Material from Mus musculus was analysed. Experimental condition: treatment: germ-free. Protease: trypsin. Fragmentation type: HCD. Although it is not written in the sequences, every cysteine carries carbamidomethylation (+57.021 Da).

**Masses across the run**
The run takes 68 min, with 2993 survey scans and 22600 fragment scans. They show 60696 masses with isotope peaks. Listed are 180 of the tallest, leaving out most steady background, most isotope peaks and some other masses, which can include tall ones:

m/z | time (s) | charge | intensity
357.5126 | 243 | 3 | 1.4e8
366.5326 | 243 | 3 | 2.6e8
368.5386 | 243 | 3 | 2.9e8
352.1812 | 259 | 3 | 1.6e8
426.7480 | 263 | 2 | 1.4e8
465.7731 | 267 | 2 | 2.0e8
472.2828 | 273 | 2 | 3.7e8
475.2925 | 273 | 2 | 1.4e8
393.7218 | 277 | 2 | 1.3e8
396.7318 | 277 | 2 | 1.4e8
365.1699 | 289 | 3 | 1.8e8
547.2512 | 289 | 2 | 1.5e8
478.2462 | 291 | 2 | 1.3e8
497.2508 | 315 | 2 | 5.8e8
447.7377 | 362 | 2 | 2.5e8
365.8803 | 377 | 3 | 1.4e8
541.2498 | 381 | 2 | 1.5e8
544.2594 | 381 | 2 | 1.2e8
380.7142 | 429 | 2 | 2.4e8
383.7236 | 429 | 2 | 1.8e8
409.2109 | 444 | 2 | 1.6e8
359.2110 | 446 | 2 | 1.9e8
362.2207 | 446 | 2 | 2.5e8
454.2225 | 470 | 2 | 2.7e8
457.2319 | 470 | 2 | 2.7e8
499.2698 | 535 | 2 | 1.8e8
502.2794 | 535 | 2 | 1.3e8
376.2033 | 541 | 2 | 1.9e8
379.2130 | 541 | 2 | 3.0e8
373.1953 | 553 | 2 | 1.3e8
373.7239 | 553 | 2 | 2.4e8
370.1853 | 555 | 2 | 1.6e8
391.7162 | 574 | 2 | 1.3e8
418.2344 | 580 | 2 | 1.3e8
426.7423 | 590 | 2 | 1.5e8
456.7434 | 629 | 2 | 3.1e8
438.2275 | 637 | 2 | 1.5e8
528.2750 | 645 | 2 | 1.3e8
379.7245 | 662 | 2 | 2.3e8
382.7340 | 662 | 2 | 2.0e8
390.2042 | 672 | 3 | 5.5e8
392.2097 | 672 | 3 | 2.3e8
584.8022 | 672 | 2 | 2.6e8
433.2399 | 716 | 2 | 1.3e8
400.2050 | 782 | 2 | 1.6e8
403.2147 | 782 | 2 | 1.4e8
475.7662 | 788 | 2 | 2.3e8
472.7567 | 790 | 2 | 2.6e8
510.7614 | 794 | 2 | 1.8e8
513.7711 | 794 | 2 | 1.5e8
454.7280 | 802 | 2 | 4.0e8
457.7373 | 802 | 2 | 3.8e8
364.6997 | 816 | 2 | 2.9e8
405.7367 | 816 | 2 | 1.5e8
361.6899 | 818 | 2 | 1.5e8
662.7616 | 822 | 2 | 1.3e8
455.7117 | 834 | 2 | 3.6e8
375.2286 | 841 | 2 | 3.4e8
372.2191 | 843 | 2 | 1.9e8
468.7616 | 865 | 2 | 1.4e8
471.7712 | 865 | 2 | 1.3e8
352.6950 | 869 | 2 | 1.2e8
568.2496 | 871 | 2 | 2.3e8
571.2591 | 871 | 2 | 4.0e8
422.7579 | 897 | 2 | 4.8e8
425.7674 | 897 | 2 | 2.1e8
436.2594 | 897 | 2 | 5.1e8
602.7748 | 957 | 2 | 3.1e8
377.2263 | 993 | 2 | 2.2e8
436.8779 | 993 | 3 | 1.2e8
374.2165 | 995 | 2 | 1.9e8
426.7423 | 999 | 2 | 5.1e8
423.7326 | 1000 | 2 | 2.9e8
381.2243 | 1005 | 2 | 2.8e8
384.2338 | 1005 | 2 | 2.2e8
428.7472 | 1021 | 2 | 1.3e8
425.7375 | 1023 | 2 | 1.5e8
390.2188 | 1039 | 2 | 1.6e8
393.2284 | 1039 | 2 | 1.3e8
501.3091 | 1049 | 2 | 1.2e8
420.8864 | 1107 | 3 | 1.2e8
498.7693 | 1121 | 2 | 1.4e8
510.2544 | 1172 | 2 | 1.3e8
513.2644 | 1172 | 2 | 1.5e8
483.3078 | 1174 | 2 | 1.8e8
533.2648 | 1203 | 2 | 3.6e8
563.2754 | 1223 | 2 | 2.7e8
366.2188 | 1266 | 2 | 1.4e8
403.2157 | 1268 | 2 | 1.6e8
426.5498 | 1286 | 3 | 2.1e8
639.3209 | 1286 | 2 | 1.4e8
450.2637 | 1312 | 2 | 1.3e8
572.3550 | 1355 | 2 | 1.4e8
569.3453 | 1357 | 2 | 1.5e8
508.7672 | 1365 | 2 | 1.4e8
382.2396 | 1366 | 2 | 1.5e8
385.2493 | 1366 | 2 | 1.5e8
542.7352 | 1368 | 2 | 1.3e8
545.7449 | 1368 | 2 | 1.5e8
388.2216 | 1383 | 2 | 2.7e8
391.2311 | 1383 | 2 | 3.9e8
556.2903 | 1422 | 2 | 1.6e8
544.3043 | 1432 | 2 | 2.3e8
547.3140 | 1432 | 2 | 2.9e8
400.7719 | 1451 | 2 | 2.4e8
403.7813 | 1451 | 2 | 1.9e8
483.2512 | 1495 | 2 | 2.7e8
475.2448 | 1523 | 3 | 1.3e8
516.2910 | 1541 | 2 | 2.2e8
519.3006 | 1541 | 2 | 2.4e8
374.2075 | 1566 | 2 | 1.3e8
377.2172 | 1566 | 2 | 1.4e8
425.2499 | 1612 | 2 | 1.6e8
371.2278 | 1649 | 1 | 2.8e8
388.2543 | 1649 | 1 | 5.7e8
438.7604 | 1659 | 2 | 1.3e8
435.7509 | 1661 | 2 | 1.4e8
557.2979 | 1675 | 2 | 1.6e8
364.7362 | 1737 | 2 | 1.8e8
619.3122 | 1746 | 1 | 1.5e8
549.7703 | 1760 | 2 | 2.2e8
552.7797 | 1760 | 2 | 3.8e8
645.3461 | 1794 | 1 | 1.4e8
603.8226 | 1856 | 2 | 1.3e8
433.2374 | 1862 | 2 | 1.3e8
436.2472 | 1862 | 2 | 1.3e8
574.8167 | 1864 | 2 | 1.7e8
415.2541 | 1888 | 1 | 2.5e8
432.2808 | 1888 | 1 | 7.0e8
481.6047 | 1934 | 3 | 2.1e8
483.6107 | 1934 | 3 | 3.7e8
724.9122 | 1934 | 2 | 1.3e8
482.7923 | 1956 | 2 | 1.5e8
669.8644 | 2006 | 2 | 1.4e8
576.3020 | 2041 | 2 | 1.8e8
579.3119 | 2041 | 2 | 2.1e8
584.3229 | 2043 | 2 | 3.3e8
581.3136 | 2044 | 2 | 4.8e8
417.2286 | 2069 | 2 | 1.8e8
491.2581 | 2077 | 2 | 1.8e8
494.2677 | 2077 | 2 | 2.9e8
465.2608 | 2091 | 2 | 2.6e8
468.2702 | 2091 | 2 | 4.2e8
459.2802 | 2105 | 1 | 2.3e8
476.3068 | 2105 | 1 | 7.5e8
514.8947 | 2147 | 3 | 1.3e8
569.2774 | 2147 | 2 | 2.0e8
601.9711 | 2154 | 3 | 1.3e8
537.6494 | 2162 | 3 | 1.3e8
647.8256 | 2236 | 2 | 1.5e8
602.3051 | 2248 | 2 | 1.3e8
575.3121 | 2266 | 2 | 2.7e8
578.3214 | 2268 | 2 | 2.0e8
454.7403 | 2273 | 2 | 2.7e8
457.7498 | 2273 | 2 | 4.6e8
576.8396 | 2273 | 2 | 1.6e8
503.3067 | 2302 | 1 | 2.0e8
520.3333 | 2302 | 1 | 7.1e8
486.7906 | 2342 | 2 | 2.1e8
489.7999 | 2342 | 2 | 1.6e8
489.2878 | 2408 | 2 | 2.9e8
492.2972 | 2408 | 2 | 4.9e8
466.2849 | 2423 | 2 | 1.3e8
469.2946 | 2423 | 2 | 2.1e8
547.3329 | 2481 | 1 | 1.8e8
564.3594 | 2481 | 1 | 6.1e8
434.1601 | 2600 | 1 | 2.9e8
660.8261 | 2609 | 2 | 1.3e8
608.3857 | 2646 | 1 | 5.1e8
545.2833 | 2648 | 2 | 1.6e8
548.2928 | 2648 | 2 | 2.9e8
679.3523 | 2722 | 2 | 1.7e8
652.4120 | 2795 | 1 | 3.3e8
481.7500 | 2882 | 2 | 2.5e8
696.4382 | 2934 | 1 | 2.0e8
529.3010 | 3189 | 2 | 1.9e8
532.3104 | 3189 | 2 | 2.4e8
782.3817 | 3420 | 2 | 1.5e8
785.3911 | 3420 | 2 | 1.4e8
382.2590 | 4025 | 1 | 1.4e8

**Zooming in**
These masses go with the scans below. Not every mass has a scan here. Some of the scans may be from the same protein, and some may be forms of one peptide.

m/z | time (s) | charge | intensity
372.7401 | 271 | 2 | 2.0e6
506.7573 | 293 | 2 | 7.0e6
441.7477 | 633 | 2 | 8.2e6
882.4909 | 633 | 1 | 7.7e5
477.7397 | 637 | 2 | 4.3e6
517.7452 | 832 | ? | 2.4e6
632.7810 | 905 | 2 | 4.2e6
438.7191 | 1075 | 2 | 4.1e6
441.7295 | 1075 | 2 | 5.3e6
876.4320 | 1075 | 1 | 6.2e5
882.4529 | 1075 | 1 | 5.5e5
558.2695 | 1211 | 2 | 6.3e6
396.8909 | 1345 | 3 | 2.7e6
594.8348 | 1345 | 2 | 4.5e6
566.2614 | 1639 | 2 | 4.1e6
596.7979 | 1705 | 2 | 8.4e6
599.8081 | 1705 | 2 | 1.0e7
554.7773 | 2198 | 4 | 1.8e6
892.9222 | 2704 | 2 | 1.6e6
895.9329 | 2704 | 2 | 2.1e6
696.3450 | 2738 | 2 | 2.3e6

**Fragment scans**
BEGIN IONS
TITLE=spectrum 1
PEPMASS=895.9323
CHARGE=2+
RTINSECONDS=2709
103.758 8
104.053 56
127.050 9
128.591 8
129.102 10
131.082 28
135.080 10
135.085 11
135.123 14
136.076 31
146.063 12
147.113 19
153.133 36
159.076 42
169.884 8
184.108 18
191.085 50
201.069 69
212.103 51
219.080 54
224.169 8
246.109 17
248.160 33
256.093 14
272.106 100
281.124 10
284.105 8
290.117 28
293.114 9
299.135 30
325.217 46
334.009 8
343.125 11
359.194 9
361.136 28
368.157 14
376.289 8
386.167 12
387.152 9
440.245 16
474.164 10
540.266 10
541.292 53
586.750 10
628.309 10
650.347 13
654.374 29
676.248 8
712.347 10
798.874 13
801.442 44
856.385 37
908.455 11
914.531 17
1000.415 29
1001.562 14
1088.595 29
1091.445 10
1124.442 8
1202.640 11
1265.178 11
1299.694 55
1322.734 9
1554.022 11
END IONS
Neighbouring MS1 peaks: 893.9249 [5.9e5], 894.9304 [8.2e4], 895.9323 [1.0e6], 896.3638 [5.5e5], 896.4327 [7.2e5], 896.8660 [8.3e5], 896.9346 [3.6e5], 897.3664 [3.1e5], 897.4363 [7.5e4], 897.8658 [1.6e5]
Peak annotations: 153.133 [y(1) +K(+6)] | 224.169 [y(2) +A] | 325.217 [y(3) +T] | 440.245 [y(4) +D] | 541.292 [y(5) +T] | 654.374 [y(6) +L] | 801.442 [y(7) +F] | 914.531 [y(8) +I] | 1001.562 [y(9) +S] | 1088.595 [y(10) +S] | 1202.640 [y(11) +N] | 1299.694 [y(12) +P] | 650.347 [y(12)++] | 219.080 [b(2) +MS] | 290.117 [b(3) +A] | 135.123 [y(1)-H2O] | 201.069 [b(2)-H2O] | 272.106 [b(3)-H2O] | 474.164 [b(5)-H2O] | 191.085 [a(2)] | 131.082 [int(SA-CO)] | 159.076 [int(SA)] | 184.108 [int(PN-CO)] | 212.103 [int(PN)] | 246.109 [int(SAS)] | 281.124 [int(PNS-H2O)] | 299.135 [int(PNS)] | 361.136 [int(SASD)] | 386.167 [int(PNSS)] | 104.053 [immonium M]
Hits:
1. MSASDPNSSIFLTDTAK(+6)	very high
Protein: Tryptophan--tRNA ligase, cytoplasmic (Wars1, P32921)

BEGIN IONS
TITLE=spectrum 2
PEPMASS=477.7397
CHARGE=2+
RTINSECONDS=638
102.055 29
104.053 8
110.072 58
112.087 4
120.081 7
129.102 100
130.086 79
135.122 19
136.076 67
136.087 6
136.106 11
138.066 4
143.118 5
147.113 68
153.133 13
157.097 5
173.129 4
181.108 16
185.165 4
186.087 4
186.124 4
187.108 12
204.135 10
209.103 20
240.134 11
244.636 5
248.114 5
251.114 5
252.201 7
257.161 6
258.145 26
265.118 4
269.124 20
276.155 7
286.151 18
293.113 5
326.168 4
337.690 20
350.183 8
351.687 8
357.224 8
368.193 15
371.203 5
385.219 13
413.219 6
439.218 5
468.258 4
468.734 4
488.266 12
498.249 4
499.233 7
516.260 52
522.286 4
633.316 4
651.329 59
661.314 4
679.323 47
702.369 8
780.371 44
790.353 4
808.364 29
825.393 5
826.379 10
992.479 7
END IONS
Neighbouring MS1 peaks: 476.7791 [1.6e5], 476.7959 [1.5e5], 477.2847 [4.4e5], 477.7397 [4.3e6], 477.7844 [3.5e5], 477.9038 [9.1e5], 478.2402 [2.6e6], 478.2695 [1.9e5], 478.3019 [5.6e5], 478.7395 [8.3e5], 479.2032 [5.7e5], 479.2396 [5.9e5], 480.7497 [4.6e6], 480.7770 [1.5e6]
Peak annotations: 147.113 [y(1) +K] | 276.155 [y(2) +E] | 439.218 [y(3) +Y] | 413.219 [y(6)++ +RVM] | 286.151 [b(2) +ER] | 385.219 [b(3) +V] | 516.260 [b(4) +M] | 679.323 [b(5) +Y] | 808.364 [b(6) +E] | 129.102 [y(1)-H2O] | 130.086 [y(1)-NH3] | 258.145 [y(2)-H2O] | 269.124 [b(2)-NH3] | 368.193 [b(3)-NH3] | 498.249 [b(4)-H2O] | 499.233 [b(4)-NH3] | 661.314 [b(5)-H2O] | 790.353 [b(6)-H2O] | 102.055 [a(1)] | 357.224 [a(3)] | 488.266 [a(4)] | 651.329 [a(5)] | 780.371 [a(6)] | 468.734 [p-H2O++] | 265.118 [int(YE-CO)] | 293.113 [int(YE)] | 104.053 [immonium M] | 112.087 [immonium R-NH3] | 136.076 [immonium Y]
Hits:
1. ERVMYEK	very high
Protein: Tubulin-specific chaperone A (Tbca, P48428)

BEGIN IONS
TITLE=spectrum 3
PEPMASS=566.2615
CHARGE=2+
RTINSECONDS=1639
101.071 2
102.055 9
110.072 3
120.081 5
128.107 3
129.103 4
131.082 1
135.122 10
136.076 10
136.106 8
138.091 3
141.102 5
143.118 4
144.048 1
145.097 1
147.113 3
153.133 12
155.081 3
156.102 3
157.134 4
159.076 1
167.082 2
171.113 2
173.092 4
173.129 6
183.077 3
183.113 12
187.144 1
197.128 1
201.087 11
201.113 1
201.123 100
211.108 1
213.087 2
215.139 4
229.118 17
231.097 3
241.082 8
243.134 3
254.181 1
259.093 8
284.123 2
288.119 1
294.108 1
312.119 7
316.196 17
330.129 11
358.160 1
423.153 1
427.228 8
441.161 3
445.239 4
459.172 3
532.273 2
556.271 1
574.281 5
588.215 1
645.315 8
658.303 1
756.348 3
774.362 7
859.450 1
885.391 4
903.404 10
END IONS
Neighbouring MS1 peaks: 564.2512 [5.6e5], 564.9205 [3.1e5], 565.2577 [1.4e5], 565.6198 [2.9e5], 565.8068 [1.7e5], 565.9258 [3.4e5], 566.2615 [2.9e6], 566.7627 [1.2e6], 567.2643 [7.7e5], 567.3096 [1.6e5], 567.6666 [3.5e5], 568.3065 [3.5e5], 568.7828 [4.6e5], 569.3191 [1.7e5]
Peak annotations: 153.133 [y(1) +K(+6)] | 316.196 [y(2) +Y] | 445.239 [y(3) +E] | 574.281 [y(4) +E] | 645.315 [y(5) +A] | 774.362 [y(6) +E] | 903.404 [y(7) +E] | 229.118 [b(2) +DL] | 358.160 [b(3) +E] | 135.122 [y(1)-H2O] | 136.106 [y(1)-NH3] | 427.228 [y(3)-H2O] | 556.271 [y(4)-H2O] | 756.348 [y(6)-H2O] | 885.391 [y(7)-H2O] | 211.108 [b(2)-H2O] | 201.123 [a(2)] | 173.092 [int(EA-CO)] | 183.077 [int(EA-H2O)] | 201.087 [int(EA)] | 215.139 [int(LE-CO)] | 231.097 [int(EE-CO)] | 241.082 [int(EE-H2O)] | 243.134 [int(LE)] | 259.093 [int(EE)] | 312.119 [int(EEA-H2O)] | 330.129 [int(EEA)] | 459.172 [int(EEAE)] | 102.055 [immonium E] | 136.076 [immonium Y]
Hits:
1. DLEEAEEYK(+6)	very high
Protein: Tubulin-specific chaperone A (Tbca, P48428)

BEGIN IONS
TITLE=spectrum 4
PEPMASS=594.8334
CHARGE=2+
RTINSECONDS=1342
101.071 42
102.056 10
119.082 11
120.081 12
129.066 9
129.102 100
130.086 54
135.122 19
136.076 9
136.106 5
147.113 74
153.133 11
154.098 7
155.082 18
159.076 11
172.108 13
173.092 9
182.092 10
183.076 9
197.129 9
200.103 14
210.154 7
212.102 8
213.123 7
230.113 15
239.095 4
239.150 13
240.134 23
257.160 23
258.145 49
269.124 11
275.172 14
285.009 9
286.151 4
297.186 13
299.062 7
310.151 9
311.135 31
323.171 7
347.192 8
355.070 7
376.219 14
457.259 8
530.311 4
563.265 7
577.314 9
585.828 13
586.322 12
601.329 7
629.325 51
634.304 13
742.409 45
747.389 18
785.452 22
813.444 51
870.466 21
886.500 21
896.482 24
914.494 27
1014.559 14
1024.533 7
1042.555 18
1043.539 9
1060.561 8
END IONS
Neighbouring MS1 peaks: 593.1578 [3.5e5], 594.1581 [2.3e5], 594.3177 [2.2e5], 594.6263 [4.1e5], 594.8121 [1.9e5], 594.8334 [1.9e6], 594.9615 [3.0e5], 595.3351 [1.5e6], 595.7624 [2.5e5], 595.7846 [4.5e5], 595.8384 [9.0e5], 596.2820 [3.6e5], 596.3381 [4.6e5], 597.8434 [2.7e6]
Peak annotations: 147.113 [y(1) +K] | 275.172 [y(2) +Q] | 376.219 [y(3) +T] | 530.311 [y(9)++] | 286.151 [b(2) +ER] | 629.325 [b(5) +LTE] | 742.409 [b(6) +L] | 813.444 [b(7) +A] | 914.494 [b(8) +T] | 1042.555 [b(9) +Q] | 129.102 [y(1)-H2O] | 130.086 [y(1)-NH3] | 257.160 [y(2)-H2O] | 258.145 [y(2)-NH3] | 269.124 [b(2)-NH3] | 896.482 [b(8)-H2O] | 1024.533 [b(9)-H2O] | 102.056 [a(1)] | 601.329 [a(5)] | 785.452 [a(7)] | 886.500 [a(8)] | 1014.559 [a(9)] | 585.828 [p-H2O++] | 586.322 [p-NH3++] | 155.082 [int(AT-H2O)] | 173.092 [int(AT)] | 212.102 [int(TQ-H2O)] | 230.113 [int(TQ)] | 101.071 [immonium Q]
Hits:
1. ERLTELATQK	very high
Protein: Odorant-binding protein 1b (Obp1b, A2AEP0)

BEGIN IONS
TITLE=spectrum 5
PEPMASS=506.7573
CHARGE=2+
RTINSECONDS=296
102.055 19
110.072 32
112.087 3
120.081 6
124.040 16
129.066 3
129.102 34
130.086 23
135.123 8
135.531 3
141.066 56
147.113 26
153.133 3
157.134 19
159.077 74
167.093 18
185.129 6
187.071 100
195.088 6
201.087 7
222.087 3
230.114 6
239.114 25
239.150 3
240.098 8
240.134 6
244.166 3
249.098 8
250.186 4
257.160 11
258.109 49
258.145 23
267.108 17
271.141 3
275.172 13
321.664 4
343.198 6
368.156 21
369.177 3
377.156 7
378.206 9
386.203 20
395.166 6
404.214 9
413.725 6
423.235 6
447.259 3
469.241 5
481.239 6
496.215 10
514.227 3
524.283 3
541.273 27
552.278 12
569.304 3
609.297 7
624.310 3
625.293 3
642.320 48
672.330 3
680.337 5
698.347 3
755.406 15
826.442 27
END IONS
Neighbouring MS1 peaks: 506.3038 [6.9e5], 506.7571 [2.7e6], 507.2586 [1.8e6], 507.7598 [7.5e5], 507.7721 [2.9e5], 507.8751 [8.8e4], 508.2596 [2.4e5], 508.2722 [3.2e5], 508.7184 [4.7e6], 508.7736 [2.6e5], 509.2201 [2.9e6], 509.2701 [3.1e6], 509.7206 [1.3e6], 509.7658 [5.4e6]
Peak annotations: 147.113 [y(1) +K] | 275.172 [y(2) +Q] | 404.214 [y(3) +E] | 541.273 [y(4) +H] | 271.141 [y(4)++] | 642.320 [y(5) +T] | 321.664 [y(5)++] | 755.406 [y(6) +L] | 378.206 [y(6)++] | 826.442 [y(7) +A] | 413.725 [y(7)++] | 187.071 [b(2) +GE] | 258.109 [b(3) +A] | 609.297 [b(6) +LTH] | 129.102 [y(1)-H2O] | 130.086 [y(1)-NH3] | 257.160 [y(2)-H2O] | 258.145 [y(2)-NH3] | 386.203 [y(3)-H2O] | 624.310 [y(5)-H2O] | 625.293 [y(5)-NH3] | 469.241 [y(8)-H2O++] | 240.098 [b(3)-H2O] | 159.077 [a(2)] | 230.114 [a(3)] | 157.134 [int(AL-CO)] | 185.129 [int(AL)] | 201.087 [int(EA)] | 239.114 [int(TH)] | 249.098 [int(HE-H2O)] | 267.108 [int(HE)] | 368.156 [int(THE)] | 377.156 [int(HEQ-H2O)] | 395.166 [int(HEQ)] | 423.235 [int(ALTH)] | 481.239 [int(LTHE)] | 496.215 [int(THEQ)] | 102.055 [immonium E] | 110.072 [immonium H]
Hits:
1. GEALTHEQK	very high
Protein: Odorant-binding protein 1b (Obp1b, A2AEP0)

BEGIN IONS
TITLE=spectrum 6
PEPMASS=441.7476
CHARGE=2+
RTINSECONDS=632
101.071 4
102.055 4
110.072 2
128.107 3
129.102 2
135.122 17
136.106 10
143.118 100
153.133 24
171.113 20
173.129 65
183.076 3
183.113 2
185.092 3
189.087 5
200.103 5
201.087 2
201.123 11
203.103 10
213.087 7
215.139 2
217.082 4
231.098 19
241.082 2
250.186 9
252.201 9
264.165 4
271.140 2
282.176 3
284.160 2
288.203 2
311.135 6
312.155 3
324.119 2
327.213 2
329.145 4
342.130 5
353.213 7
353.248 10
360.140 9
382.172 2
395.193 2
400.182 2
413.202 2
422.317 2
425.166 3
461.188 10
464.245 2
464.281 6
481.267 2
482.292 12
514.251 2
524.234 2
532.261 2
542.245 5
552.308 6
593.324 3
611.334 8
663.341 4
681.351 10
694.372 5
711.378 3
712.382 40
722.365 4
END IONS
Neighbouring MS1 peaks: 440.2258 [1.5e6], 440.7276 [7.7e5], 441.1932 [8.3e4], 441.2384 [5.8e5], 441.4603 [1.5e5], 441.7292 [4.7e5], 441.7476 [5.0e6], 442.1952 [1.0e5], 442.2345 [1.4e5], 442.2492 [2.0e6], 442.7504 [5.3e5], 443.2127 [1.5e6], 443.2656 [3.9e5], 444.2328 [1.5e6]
Peak annotations: 153.133 [y(1) +K(+6)] | 252.201 [y(2) +V] | 353.248 [y(3) +T] | 482.292 [y(4) +E] | 611.334 [y(5) +E] | 712.382 [y(6) +T] | 171.113 [b(2) +AV] | 135.122 [y(1)-H2O] | 136.106 [y(1)-NH3] | 464.281 [y(4)-H2O] | 593.324 [y(5)-H2O] | 694.372 [y(6)-H2O] | 143.118 [a(2)] | 173.129 [int(VT-CO)] | 183.113 [int(VT-H2O)] | 201.123 [int(VT)] | 203.103 [int(TE-CO)] | 213.087 [int(TE-H2O)] | 231.098 [int(TE)] | 342.130 [int(TEE-H2O)] | 360.140 [int(TEE)] | 461.188 [int(TEET)] | 102.055 [immonium E]
Hits:
1. AVTEETVK(+6)	very high
Protein: Tryptophan--tRNA ligase, cytoplasmic (Wars1, P32921)

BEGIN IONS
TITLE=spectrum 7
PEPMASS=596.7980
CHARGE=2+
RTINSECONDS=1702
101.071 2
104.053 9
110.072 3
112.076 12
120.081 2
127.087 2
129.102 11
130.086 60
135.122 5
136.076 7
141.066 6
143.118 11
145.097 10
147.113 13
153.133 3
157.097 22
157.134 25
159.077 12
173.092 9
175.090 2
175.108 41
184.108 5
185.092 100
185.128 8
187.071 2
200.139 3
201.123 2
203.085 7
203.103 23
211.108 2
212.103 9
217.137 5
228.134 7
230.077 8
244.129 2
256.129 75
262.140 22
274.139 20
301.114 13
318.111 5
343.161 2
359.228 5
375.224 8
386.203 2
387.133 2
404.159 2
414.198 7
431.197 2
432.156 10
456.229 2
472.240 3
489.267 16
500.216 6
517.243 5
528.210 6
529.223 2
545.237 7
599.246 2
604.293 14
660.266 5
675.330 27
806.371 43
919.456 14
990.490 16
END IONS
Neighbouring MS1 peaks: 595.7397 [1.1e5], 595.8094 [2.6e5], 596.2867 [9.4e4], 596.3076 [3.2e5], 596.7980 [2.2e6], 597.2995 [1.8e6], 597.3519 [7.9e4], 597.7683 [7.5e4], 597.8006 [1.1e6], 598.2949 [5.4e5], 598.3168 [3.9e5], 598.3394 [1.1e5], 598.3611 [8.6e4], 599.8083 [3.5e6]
Peak annotations: 147.113 [y(1) +K] | 262.140 [y(2) +D] | 375.224 [y(3) +I] | 489.267 [y(4) +N] | 604.293 [y(5) +D] | 675.330 [y(6) +A] | 806.371 [y(7) +M] | 919.456 [y(8) +I] | 990.490 [y(9) +A] | 203.103 [b(2) +TT] | 274.139 [b(3) +A] | 129.102 [y(1)-H2O] | 130.086 [y(1)-NH3] | 244.129 [y(2)-H2O] | 472.240 [y(4)-NH3] | 185.092 [b(2)-H2O] | 256.129 [b(3)-H2O] | 175.108 [a(2)] | 145.097 [int(TA-CO)] | 157.134 [int(AI-CO)] | 159.077 [int(AD-CO)] | 173.092 [int(TA)] | 175.090 [int(MA-CO)] | 185.128 [int(AI)] | 187.071 [int(AD)] | 200.139 [int(NI-CO)] | 203.085 [int(MA)] | 228.134 [int(NI)] | 230.077 [int(DN)] | 301.114 [int(ADN)] | 318.111 [int(MAD)] | 343.161 [int(DNI)] | 414.198 [int(ADNI)] | 431.197 [int(IMAD)] | 432.156 [int(MADN)] | 104.053 [immonium M]
Hits:
1. TTAIMADNIDK	very high
Protein: Odorant-binding protein 1b (Obp1b, A2AEP0)

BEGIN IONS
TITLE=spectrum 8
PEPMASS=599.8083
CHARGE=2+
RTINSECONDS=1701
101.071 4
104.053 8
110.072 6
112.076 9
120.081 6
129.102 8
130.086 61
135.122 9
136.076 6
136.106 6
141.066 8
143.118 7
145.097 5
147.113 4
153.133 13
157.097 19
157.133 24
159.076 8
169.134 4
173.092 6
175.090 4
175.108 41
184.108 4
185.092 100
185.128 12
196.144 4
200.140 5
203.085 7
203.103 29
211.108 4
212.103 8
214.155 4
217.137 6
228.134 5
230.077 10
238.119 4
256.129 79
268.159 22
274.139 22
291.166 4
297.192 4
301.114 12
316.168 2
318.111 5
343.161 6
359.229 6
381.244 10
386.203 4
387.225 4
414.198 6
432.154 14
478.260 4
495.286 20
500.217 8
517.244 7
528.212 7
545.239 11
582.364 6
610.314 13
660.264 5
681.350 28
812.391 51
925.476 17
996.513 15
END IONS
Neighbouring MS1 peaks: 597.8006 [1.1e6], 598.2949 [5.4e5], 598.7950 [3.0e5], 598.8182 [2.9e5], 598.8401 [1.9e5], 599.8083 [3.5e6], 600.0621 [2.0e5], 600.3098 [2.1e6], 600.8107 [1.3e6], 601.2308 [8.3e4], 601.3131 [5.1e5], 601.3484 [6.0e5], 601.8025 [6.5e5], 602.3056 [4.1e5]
Relative to scan 7, the neutral mass is about 6.02 Da heavier. Recurring here: scan 7's b(2) and b(3). Moved by the same mass: scan 7's y(1) to 153.133, y(2) to 268.159, y(3) to 381.244, y(4) to 495.286, y(5) to 610.314.
Peak annotations: 153.133 [y(1) +K(+6)] | 268.159 [y(2) +D] | 381.244 [y(3) +I] | 495.286 [y(4) +N] | 610.314 [y(5) +D] | 681.350 [y(6) +A] | 812.391 [y(7) +M] | 925.476 [y(8) +I] | 996.513 [y(9) +A] | 203.103 [b(2) +TT] | 274.139 [b(3) +A] | 387.225 [b(4) +I] | 135.122 [y(1)-H2O] | 136.106 [y(1)-NH3] | 478.260 [y(4)-NH3] | 185.092 [b(2)-H2O] | 256.129 [b(3)-H2O] | 175.108 [a(2)] | 359.229 [a(4)] | 145.097 [int(TA-CO)] | 157.133 [int(AI-CO)] | 173.092 [int(TA)] | 175.090 [int(MA-CO)] | 185.128 [int(AI)] | 200.140 [int(NI-CO)] | 203.085 [int(MA)] | 228.134 [int(NI)] | 230.077 [int(DN)] | 301.114 [int(ADN)] | 316.168 [int(AIM)] | 318.111 [int(MAD)] | 343.161 [int(DNI)] | 414.198 [int(ADNI)] | 432.154 [int(MADN)] | 104.053 [immonium M]
Hits:
1. TTAIMADNIDK(+6)	very high
Protein: Odorant-binding protein 1b (Obp1b, A2AEP0)

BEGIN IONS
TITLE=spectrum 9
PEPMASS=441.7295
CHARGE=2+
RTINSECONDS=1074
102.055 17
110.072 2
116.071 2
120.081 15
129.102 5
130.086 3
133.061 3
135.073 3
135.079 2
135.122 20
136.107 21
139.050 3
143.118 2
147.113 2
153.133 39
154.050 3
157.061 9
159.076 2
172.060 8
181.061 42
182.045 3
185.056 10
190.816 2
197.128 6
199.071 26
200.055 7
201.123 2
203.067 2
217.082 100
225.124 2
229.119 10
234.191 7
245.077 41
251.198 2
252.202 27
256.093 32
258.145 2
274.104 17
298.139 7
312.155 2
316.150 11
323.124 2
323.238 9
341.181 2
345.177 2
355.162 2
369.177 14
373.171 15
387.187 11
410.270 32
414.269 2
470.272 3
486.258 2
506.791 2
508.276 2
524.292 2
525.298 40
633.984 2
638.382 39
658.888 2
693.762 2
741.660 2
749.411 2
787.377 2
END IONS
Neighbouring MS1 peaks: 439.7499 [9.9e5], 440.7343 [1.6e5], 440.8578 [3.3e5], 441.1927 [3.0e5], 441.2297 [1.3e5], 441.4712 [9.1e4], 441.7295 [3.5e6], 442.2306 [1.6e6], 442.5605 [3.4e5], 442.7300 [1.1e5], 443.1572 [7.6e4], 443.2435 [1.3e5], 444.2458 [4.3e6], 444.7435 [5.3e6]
Peak annotations: 153.133 [y(1) +K(+6)] | 252.202 [y(2) +V] | 323.238 [y(3) +A] | 410.270 [y(4) +S] | 525.298 [y(5) +D] | 638.382 [y(6) +I] | 245.077 [b(2) +DE] | 135.122 [y(1)-H2O] | 136.107 [y(1)-NH3] | 234.191 [y(2)-H2O] | 197.128 [y(4)-NH3++] | 508.276 [y(5)-NH3] | 749.411 [y(7)-H2O] | 217.082 [a(2)] | 159.076 [int(SA)] | 185.056 [int(DS-H2O)] | 201.123 [int(ID-CO)] | 203.067 [int(DS)] | 229.119 [int(ID)] | 256.093 [int(DSA-H2O)] | 258.145 [int(SAV)] | 274.104 [int(DSA)] | 298.139 [int(IDS-H2O)] | 316.150 [int(IDS)] | 373.171 [int(DSAV)] | 387.187 [int(IDSA)] | 102.055 [immonium E]
Hits:
1. DEIDSAVK(+6)	very high
Protein: Tryptophan--tRNA ligase, cytoplasmic (Wars1, P32921)

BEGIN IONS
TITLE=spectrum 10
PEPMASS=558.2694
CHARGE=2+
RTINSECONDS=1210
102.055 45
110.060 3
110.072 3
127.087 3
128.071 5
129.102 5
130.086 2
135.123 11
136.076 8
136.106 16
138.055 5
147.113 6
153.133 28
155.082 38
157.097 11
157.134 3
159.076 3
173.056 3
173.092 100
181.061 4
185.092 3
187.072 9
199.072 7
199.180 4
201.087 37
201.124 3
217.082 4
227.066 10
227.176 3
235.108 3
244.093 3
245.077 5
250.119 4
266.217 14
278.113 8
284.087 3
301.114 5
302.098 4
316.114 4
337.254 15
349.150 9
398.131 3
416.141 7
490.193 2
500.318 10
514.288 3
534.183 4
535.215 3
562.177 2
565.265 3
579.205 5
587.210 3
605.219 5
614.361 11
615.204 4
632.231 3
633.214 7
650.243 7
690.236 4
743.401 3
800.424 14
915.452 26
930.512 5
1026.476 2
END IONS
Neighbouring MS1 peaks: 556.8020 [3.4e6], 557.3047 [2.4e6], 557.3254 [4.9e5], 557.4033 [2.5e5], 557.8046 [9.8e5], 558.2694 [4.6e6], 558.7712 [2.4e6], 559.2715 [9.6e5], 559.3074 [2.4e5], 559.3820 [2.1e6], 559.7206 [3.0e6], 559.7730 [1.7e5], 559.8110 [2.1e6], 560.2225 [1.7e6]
Peak annotations: 153.133 [y(1) +K(+6)] | 266.217 [y(2) +I] | 337.254 [y(3) +A] | 500.318 [y(4) +Y] | 614.361 [y(5) +N] | 743.401 [y(6) +E] | 800.424 [y(7) +G] | 915.452 [y(8) +D] | 201.087 [b(2) +AE] | 316.114 [b(3) +D] | 135.123 [y(1)-H2O] | 136.106 [y(1)-NH3] | 1026.476 [y(9)-H2O] | 173.092 [a(2)] | 159.076 [int(GE-CO)] | 173.056 [int(DG)] | 187.072 [int(GE)] | 217.082 [int(ED-CO)] | 227.066 [int(ED-H2O)] | 235.108 [int(YA)] | 244.093 [int(EN)] | 245.077 [int(ED)] | 250.119 [int(NY-CO)] | 278.113 [int(NY)] | 284.087 [int(EDG-H2O)] | 301.114 [int(GEN)] | 302.098 [int(EDG)] | 349.150 [int(NYA)] | 416.141 [int(DGEN)] | 102.055 [immonium E] | 136.076 [immonium Y]
Hits:
1. AEDGENYAIK(+6)	very high
Protein: Tubulin-specific chaperone A (Tbca, P48428)

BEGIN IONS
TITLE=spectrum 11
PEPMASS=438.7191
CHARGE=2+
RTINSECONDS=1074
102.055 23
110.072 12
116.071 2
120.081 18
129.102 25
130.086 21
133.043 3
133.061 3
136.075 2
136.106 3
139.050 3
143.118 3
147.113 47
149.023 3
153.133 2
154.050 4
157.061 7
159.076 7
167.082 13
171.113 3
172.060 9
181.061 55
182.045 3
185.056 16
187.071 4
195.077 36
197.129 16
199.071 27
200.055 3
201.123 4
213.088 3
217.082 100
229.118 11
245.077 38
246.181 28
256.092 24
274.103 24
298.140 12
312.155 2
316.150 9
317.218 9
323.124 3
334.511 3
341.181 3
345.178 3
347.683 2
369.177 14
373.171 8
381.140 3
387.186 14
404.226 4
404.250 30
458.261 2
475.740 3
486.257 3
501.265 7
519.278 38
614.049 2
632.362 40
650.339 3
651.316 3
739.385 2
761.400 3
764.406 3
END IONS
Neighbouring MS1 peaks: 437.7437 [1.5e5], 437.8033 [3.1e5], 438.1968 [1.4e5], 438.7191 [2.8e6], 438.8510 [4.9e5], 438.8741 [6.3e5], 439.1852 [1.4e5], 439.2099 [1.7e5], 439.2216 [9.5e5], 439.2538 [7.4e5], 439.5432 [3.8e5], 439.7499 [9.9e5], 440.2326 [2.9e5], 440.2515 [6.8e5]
Against scan 9, this peptide measures about 6.02 Da lighter. Recurring here: that scan's b(2). Moved by the same mass: scan 9's y(1) to 147.113, y(2) to 246.181, y(3) to 317.218, y(4) to 404.250, y(5) to 519.278.
Peak annotations: 147.113 [y(1) +K] | 246.181 [y(2) +V] | 317.218 [y(3) +A] | 404.250 [y(4) +S] | 519.278 [y(5) +D] | 632.362 [y(6) +I] | 761.400 [y(7) +E] | 245.077 [b(2) +DE] | 129.102 [y(1)-H2O] | 130.086 [y(1)-NH3] | 501.265 [y(5)-H2O] | 217.082 [a(2)] | 143.118 [int(AV-CO)] | 159.076 [int(SA)] | 171.113 [int(AV)] | 201.123 [int(ID-CO)] | 229.118 [int(ID)] | 256.092 [int(DSA-H2O)] | 274.103 [int(DSA)] | 298.140 [int(IDS-H2O)] | 316.150 [int(IDS)] | 373.171 [int(DSAV)] | 387.186 [int(IDSA)] | 102.055 [immonium E]
Hits:
1. DEIDSAVK	very high
Protein: Tryptophan--tRNA ligase, cytoplasmic (Wars1, P32921)

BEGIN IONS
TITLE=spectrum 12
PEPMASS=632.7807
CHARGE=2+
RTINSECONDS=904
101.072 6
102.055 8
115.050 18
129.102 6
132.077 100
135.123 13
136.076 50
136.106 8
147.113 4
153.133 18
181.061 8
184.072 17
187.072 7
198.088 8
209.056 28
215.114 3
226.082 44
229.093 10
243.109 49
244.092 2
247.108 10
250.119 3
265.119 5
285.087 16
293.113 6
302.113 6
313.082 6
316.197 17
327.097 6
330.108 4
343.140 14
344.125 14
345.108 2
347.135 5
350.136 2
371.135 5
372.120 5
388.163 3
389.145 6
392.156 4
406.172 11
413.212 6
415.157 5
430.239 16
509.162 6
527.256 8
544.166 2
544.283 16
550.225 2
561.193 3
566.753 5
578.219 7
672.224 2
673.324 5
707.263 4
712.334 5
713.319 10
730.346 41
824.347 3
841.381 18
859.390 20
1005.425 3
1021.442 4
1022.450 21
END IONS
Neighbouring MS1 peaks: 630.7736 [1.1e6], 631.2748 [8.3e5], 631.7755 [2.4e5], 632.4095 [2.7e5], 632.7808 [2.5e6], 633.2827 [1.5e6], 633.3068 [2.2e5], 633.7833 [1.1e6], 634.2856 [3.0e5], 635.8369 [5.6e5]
Peak annotations: 153.133 [y(1) +K(+6)] | 316.197 [y(2) +Y] | 430.239 [y(3) +N] | 544.283 [y(4) +N] | 673.324 [y(5) +E] | 730.346 [y(6) +G] | 859.390 [y(7) +E] | 1022.450 [y(8) +Y] | 243.109 [b(2) +NQ] | 406.172 [b(3) +Y] | 135.123 [y(1)-H2O] | 136.106 [y(1)-NH3] | 413.212 [y(3)-NH3] | 527.256 [y(4)-NH3] | 712.334 [y(6)-H2O] | 713.319 [y(6)-NH3] | 841.381 [y(7)-H2O] | 1005.425 [y(8)-NH3] | 566.753 [y(9)-H2O++] | 226.082 [b(2)-NH3] | 388.163 [b(3)-H2O] | 389.145 [b(3)-NH3] | 215.114 [a(2)] | 187.072 [int(EG)] | 229.093 [int(NN)] | 244.092 [int(EN)] | 265.119 [int(YE-CO)] | 293.113 [int(YE)] | 350.136 [int(YEG)] | 392.156 [int(NNY)] | 415.157 [int(GENN)] | 101.072 [immonium Q] | 102.055 [immonium E] | 136.076 [immonium Y]
Hits:
1. NQYEGENNYK(+6)	very high
Protein: Odorant-binding protein 1b (Obp1b, A2AEP0)

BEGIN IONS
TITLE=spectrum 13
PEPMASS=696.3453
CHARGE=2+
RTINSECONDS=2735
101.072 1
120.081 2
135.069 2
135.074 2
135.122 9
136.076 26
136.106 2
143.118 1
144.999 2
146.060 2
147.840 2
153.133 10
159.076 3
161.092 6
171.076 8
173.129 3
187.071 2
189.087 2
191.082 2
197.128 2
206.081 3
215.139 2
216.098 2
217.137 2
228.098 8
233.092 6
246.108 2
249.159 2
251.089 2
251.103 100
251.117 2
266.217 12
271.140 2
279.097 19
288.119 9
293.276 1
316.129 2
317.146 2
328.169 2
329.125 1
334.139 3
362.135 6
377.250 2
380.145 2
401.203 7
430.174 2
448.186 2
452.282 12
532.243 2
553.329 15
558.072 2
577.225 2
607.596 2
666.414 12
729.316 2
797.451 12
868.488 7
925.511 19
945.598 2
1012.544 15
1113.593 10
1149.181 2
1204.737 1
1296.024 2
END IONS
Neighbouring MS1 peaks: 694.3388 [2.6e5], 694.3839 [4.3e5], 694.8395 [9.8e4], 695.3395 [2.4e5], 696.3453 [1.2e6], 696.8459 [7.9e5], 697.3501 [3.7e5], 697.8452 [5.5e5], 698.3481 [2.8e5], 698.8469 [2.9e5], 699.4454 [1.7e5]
Peak annotations: 153.133 [y(1) +K(+6)] | 266.217 [y(2) +L] | 452.282 [y(4) +GE] | 553.329 [y(5) +T] | 666.414 [y(6) +L] | 797.451 [y(7) +M] | 868.488 [y(8) +A] | 925.511 [y(9) +G] | 1012.544 [y(10) +S] | 1113.593 [y(11) +T] | 279.097 [b(2) +DY] | 380.145 [b(3) +T] | 135.122 [y(1)-H2O] | 136.106 [y(1)-NH3] | 377.250 [y(3)-H2O] | 362.135 [b(3)-H2O] | 577.225 [b(6)-H2O] | 251.103 [a(2)] | 159.076 [int(TG)] | 161.092 [int(TS-CO)] | 171.076 [int(TS-H2O)] | 187.071 [int(GE)] | 189.087 [int(TS)] | 197.128 [int(LT-H2O)] | 215.139 [int(LT)] | 216.098 [int(SGA)] | 228.098 [int(TSG-H2O)] | 246.108 [int(TSG)] | 288.119 [int(TGE)] | 317.146 [int(TSGA)] | 401.203 [int(LTGE)] | 136.076 [immonium Y]
Hits:
1. DYTSGAMLTGELK(+6)	very high
Protein: Tryptophan--tRNA ligase, cytoplasmic (Wars1, P32921)

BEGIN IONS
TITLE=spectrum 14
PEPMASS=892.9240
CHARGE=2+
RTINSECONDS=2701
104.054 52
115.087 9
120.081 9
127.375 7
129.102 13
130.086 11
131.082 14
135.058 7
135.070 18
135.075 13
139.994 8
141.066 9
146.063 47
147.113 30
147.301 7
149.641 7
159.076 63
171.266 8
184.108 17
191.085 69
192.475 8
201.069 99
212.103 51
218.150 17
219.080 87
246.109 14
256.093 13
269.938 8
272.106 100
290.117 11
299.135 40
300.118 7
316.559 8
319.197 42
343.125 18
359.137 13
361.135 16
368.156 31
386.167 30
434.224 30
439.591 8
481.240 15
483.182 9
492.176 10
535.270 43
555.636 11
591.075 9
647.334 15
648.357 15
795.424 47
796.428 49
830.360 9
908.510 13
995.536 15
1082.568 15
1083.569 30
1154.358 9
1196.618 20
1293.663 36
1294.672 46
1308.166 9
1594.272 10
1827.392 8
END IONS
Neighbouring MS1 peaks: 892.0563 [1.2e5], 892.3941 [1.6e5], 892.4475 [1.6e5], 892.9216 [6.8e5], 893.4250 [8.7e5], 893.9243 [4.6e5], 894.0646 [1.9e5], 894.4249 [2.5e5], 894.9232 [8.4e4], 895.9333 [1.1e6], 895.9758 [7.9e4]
Compared with scan 1, the neutral mass is about 6.02 Da lighter. Recurring here: that scan's b(2) and b(3). Shifted by that mass: scan 1's y(1) to 147.113, y(2) to 218.150, y(3) to 319.197, y(4) to 434.224, y(5) to 535.270.
Peak annotations: 147.113 [y(1) +K] | 218.150 [y(2) +A] | 319.197 [y(3) +T] | 434.224 [y(4) +D] | 535.270 [y(5) +T] | 648.357 [y(6) +L] | 795.424 [y(7) +F] | 908.510 [y(8) +I] | 995.536 [y(9) +S] | 1082.568 [y(10) +S] | 1196.618 [y(11) +N] | 1293.663 [y(12) +P] | 647.334 [y(12)++] | 219.080 [b(2) +MS] | 290.117 [b(3) +A] | 492.176 [b(5) +SD] | 129.102 [y(1)-H2O] | 130.086 [y(1)-NH3] | 201.069 [b(2)-H2O] | 272.106 [b(3)-H2O] | 359.137 [b(4)-H2O] | 191.085 [a(2)] | 131.082 [int(SA-CO)] | 141.066 [int(SA-H2O)] | 159.076 [int(SA)] | 184.108 [int(PN-CO)] | 212.103 [int(PN)] | 246.109 [int(SAS)] | 299.135 [int(PNS)] | 300.118 [int(SDP)] | 361.135 [int(SASD)] | 386.167 [int(PNSS)] | 104.054 [immonium M] | 120.081 [immonium F] | 796.428 [y(7) iso1] | 1294.672 [y(12) iso1]
Hits:
1. MSASDPNSSIFLTDTAK	very high
Protein: Tryptophan--tRNA ligase, cytoplasmic (Wars1, P32921)

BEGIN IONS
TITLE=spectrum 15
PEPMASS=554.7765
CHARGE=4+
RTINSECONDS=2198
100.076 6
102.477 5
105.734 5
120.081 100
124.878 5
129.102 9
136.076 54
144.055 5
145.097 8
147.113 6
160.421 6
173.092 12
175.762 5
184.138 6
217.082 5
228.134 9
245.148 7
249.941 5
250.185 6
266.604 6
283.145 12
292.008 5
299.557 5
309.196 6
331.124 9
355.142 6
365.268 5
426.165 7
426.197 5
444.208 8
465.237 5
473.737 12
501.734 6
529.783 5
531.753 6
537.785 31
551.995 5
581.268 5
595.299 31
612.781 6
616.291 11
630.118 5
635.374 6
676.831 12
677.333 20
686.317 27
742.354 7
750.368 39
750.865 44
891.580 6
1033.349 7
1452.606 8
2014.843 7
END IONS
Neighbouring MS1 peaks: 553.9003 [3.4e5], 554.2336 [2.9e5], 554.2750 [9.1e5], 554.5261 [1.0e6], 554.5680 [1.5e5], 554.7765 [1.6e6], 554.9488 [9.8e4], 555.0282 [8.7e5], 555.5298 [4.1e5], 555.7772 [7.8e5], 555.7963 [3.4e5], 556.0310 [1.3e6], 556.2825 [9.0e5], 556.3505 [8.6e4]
Peak annotations: 147.113 [y(1) +K] | 309.196 [y(5)++] | 537.785 [y(9)++] | 595.299 [y(10)++ +D] | 676.831 [y(11)++ +Y] | 750.368 [y(12)++ +F] | 173.092 [b(2) +AT] | 616.291 [b(6)] | 129.102 [y(1)-H2O] | 145.097 [a(2)] | 217.082 [int(SE)] | 228.134 [int(NL)] | 331.124 [int(SEN)] | 426.165 [int(FYD)] | 444.208 [int(SENL)] | 120.081 [immonium F] | 136.076 [immonium Y] | 677.333 [y(11)++ iso1] | 750.865 [y(12)++ iso1]
Hits:
1. ATSENLVFYDENVDRASRK at M+2	high
Protein: Odorant-binding protein 1b (Obp1b, A2AEP0)

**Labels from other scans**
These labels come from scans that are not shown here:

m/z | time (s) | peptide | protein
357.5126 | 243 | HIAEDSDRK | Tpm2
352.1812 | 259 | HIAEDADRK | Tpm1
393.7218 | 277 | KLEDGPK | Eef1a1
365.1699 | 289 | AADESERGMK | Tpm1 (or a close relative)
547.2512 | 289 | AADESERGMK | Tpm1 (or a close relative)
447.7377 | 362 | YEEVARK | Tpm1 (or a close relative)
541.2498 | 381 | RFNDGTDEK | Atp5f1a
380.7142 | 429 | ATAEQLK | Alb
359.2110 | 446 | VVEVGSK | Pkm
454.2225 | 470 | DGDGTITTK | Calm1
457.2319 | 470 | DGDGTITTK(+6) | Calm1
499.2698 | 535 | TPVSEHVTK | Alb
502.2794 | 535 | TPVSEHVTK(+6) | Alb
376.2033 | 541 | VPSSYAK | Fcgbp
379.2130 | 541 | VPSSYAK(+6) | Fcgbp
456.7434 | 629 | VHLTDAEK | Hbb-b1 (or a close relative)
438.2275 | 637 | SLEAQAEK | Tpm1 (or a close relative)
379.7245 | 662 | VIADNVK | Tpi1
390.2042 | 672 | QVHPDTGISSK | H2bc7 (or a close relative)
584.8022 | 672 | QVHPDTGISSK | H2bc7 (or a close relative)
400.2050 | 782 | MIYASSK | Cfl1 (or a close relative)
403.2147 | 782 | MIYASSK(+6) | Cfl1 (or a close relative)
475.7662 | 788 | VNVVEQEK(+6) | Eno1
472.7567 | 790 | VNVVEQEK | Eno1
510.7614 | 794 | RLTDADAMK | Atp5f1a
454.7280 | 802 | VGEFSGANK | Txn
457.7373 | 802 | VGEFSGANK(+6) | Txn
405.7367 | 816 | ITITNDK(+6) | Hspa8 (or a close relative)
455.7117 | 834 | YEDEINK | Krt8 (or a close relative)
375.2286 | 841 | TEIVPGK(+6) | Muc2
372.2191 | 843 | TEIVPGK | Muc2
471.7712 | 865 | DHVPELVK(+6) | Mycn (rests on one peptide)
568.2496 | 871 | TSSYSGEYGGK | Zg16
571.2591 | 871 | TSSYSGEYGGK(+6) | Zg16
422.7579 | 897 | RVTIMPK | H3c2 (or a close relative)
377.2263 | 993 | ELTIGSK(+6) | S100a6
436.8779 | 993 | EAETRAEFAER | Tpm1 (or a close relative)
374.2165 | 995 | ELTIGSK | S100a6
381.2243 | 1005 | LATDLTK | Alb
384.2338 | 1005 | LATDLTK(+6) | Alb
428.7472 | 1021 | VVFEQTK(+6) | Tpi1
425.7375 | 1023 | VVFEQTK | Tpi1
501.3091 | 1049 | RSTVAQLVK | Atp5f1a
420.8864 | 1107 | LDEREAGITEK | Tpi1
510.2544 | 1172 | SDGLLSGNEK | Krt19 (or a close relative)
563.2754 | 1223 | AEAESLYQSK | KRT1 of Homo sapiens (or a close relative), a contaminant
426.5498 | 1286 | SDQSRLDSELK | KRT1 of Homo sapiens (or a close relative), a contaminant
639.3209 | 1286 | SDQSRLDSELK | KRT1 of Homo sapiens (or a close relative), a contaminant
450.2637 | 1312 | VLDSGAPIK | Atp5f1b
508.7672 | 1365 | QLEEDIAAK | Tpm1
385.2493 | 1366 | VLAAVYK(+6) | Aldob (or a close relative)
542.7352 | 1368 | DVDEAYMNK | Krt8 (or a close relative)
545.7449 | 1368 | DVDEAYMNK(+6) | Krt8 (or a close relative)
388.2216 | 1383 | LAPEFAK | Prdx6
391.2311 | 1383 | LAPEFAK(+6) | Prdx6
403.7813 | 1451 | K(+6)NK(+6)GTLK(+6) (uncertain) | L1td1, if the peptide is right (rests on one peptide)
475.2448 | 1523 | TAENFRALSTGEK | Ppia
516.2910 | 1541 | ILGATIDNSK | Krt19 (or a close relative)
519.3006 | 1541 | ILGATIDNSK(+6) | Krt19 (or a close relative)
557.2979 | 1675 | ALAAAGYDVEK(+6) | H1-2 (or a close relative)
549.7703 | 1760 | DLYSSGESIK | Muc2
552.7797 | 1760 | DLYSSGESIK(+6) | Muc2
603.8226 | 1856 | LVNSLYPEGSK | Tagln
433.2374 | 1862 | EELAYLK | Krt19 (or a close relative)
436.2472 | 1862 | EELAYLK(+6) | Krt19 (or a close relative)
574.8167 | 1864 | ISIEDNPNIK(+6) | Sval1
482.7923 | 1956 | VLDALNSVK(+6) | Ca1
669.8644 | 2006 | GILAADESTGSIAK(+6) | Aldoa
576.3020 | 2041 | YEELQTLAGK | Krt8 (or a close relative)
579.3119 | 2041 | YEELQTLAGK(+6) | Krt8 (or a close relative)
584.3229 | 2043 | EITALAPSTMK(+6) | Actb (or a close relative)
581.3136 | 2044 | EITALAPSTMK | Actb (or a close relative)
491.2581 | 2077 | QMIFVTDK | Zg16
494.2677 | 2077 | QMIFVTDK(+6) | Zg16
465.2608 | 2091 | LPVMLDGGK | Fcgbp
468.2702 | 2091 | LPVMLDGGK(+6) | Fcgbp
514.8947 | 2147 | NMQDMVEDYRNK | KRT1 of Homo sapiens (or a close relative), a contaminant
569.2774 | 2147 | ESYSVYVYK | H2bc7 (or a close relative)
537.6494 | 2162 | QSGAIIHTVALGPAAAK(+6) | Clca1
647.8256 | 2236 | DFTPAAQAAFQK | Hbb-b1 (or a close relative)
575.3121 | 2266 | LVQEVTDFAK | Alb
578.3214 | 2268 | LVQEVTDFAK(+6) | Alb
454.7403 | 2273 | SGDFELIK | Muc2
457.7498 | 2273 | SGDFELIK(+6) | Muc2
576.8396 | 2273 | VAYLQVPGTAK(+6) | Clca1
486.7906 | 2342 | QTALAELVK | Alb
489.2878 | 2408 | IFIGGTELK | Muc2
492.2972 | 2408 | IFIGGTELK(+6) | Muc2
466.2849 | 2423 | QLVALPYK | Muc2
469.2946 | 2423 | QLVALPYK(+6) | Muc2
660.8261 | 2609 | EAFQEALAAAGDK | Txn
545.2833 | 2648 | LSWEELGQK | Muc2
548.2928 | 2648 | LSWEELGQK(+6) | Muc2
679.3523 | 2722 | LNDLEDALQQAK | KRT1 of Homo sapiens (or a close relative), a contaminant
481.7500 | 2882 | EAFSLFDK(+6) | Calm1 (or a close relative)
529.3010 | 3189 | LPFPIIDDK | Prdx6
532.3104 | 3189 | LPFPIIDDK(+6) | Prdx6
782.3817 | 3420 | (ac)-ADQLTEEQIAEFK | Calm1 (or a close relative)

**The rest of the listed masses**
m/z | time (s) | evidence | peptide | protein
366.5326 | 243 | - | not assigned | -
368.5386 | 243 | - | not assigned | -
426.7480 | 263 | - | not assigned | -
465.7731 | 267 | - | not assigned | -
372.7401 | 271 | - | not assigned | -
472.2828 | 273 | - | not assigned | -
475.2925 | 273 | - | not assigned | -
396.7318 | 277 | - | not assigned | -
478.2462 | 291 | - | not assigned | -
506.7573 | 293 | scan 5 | GEALTHEQK | Obp1b
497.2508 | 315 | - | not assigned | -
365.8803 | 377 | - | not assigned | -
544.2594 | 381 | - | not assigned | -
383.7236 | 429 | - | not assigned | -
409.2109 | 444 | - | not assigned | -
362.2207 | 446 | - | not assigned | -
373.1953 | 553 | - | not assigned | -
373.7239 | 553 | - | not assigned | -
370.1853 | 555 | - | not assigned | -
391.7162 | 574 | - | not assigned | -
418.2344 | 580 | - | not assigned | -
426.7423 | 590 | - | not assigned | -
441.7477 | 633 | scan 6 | AVTEETVK(+6) | Wars1
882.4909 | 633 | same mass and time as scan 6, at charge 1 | AVTEETVK(+6) | Wars1
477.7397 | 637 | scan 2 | ERVMYEK | Tbca
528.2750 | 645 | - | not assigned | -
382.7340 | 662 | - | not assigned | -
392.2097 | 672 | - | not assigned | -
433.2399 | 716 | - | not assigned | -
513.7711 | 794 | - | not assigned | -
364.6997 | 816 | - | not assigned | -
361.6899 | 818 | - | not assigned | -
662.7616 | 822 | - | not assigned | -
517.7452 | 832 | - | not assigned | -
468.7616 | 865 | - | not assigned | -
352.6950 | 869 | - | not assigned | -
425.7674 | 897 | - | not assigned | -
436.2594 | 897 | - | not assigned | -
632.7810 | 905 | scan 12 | NQYEGENNYK(+6) | Obp1b
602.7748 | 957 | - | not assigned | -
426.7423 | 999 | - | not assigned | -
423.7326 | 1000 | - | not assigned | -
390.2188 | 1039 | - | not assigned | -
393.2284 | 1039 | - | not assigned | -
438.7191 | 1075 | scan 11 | DEIDSAVK | Wars1
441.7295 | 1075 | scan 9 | DEIDSAVK(+6) | Wars1
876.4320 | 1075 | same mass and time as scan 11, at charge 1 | DEIDSAVK | Wars1
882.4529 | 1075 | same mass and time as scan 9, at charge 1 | DEIDSAVK(+6) | Wars1
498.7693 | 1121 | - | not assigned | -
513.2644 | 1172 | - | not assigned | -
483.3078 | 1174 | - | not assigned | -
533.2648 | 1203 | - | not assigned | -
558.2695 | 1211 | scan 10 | AEDGENYAIK(+6) | Tbca
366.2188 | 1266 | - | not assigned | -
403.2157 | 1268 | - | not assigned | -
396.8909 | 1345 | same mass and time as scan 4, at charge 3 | ERLTELATQK | Obp1b
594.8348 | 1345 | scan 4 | ERLTELATQK | Obp1b
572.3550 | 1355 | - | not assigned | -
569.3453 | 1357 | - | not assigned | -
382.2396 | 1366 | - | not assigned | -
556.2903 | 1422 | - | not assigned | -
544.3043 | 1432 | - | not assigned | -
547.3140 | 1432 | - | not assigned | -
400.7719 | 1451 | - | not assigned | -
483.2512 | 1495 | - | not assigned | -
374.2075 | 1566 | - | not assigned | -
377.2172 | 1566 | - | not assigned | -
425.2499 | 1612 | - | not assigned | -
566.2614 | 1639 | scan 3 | DLEEAEEYK(+6) | Tbca
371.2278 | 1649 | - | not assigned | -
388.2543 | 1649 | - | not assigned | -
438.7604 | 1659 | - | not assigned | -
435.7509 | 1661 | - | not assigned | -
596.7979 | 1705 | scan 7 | TTAIMADNIDK | Obp1b
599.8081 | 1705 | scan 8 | TTAIMADNIDK(+6) | Obp1b
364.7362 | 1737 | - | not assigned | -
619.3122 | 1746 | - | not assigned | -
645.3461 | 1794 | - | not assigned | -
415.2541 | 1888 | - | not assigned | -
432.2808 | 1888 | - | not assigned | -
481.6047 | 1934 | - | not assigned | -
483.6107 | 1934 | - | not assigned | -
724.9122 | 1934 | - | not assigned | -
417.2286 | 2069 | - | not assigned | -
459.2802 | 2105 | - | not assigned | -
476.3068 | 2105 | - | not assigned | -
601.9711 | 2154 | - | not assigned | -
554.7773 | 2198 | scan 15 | ATSENLVFYDENVDRASRK at M+2 | Obp1b
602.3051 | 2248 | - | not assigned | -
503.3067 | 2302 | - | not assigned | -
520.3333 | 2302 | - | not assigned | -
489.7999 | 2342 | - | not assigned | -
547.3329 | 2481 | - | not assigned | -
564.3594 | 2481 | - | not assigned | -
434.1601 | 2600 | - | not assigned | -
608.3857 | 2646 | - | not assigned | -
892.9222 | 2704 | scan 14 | MSASDPNSSIFLTDTAK | Wars1
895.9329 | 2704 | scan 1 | MSASDPNSSIFLTDTAK(+6) | Wars1
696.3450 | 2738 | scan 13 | DYTSGAMLTGELK(+6) | Wars1
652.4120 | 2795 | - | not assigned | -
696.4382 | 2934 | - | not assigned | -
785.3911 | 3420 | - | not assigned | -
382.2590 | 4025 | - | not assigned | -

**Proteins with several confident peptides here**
- Scans 1, 6, 9, 11, 13 and 14: 4 peptides of Tryptophan--tRNA ligase, cytoplasmic (Wars1, P32921). These scans cover residues 38-45, 354-370, 423-435 and 455-462 of its 481 residues.
- Scans 2, 3 and 10: 3 peptides of Tubulin-specific chaperone A (Tbca, P48428). These scans cover residues 22-28, 42-51 and 87-95 of its 108 residues.
- Scans 4, 5, 7, 8, 12 and 15: 5 peptides of Odorant-binding protein 1b (Obp1b, A2AEP0). These scans cover residues 31-41, 94-103, 107-125 and 135-153 of its 171 residues.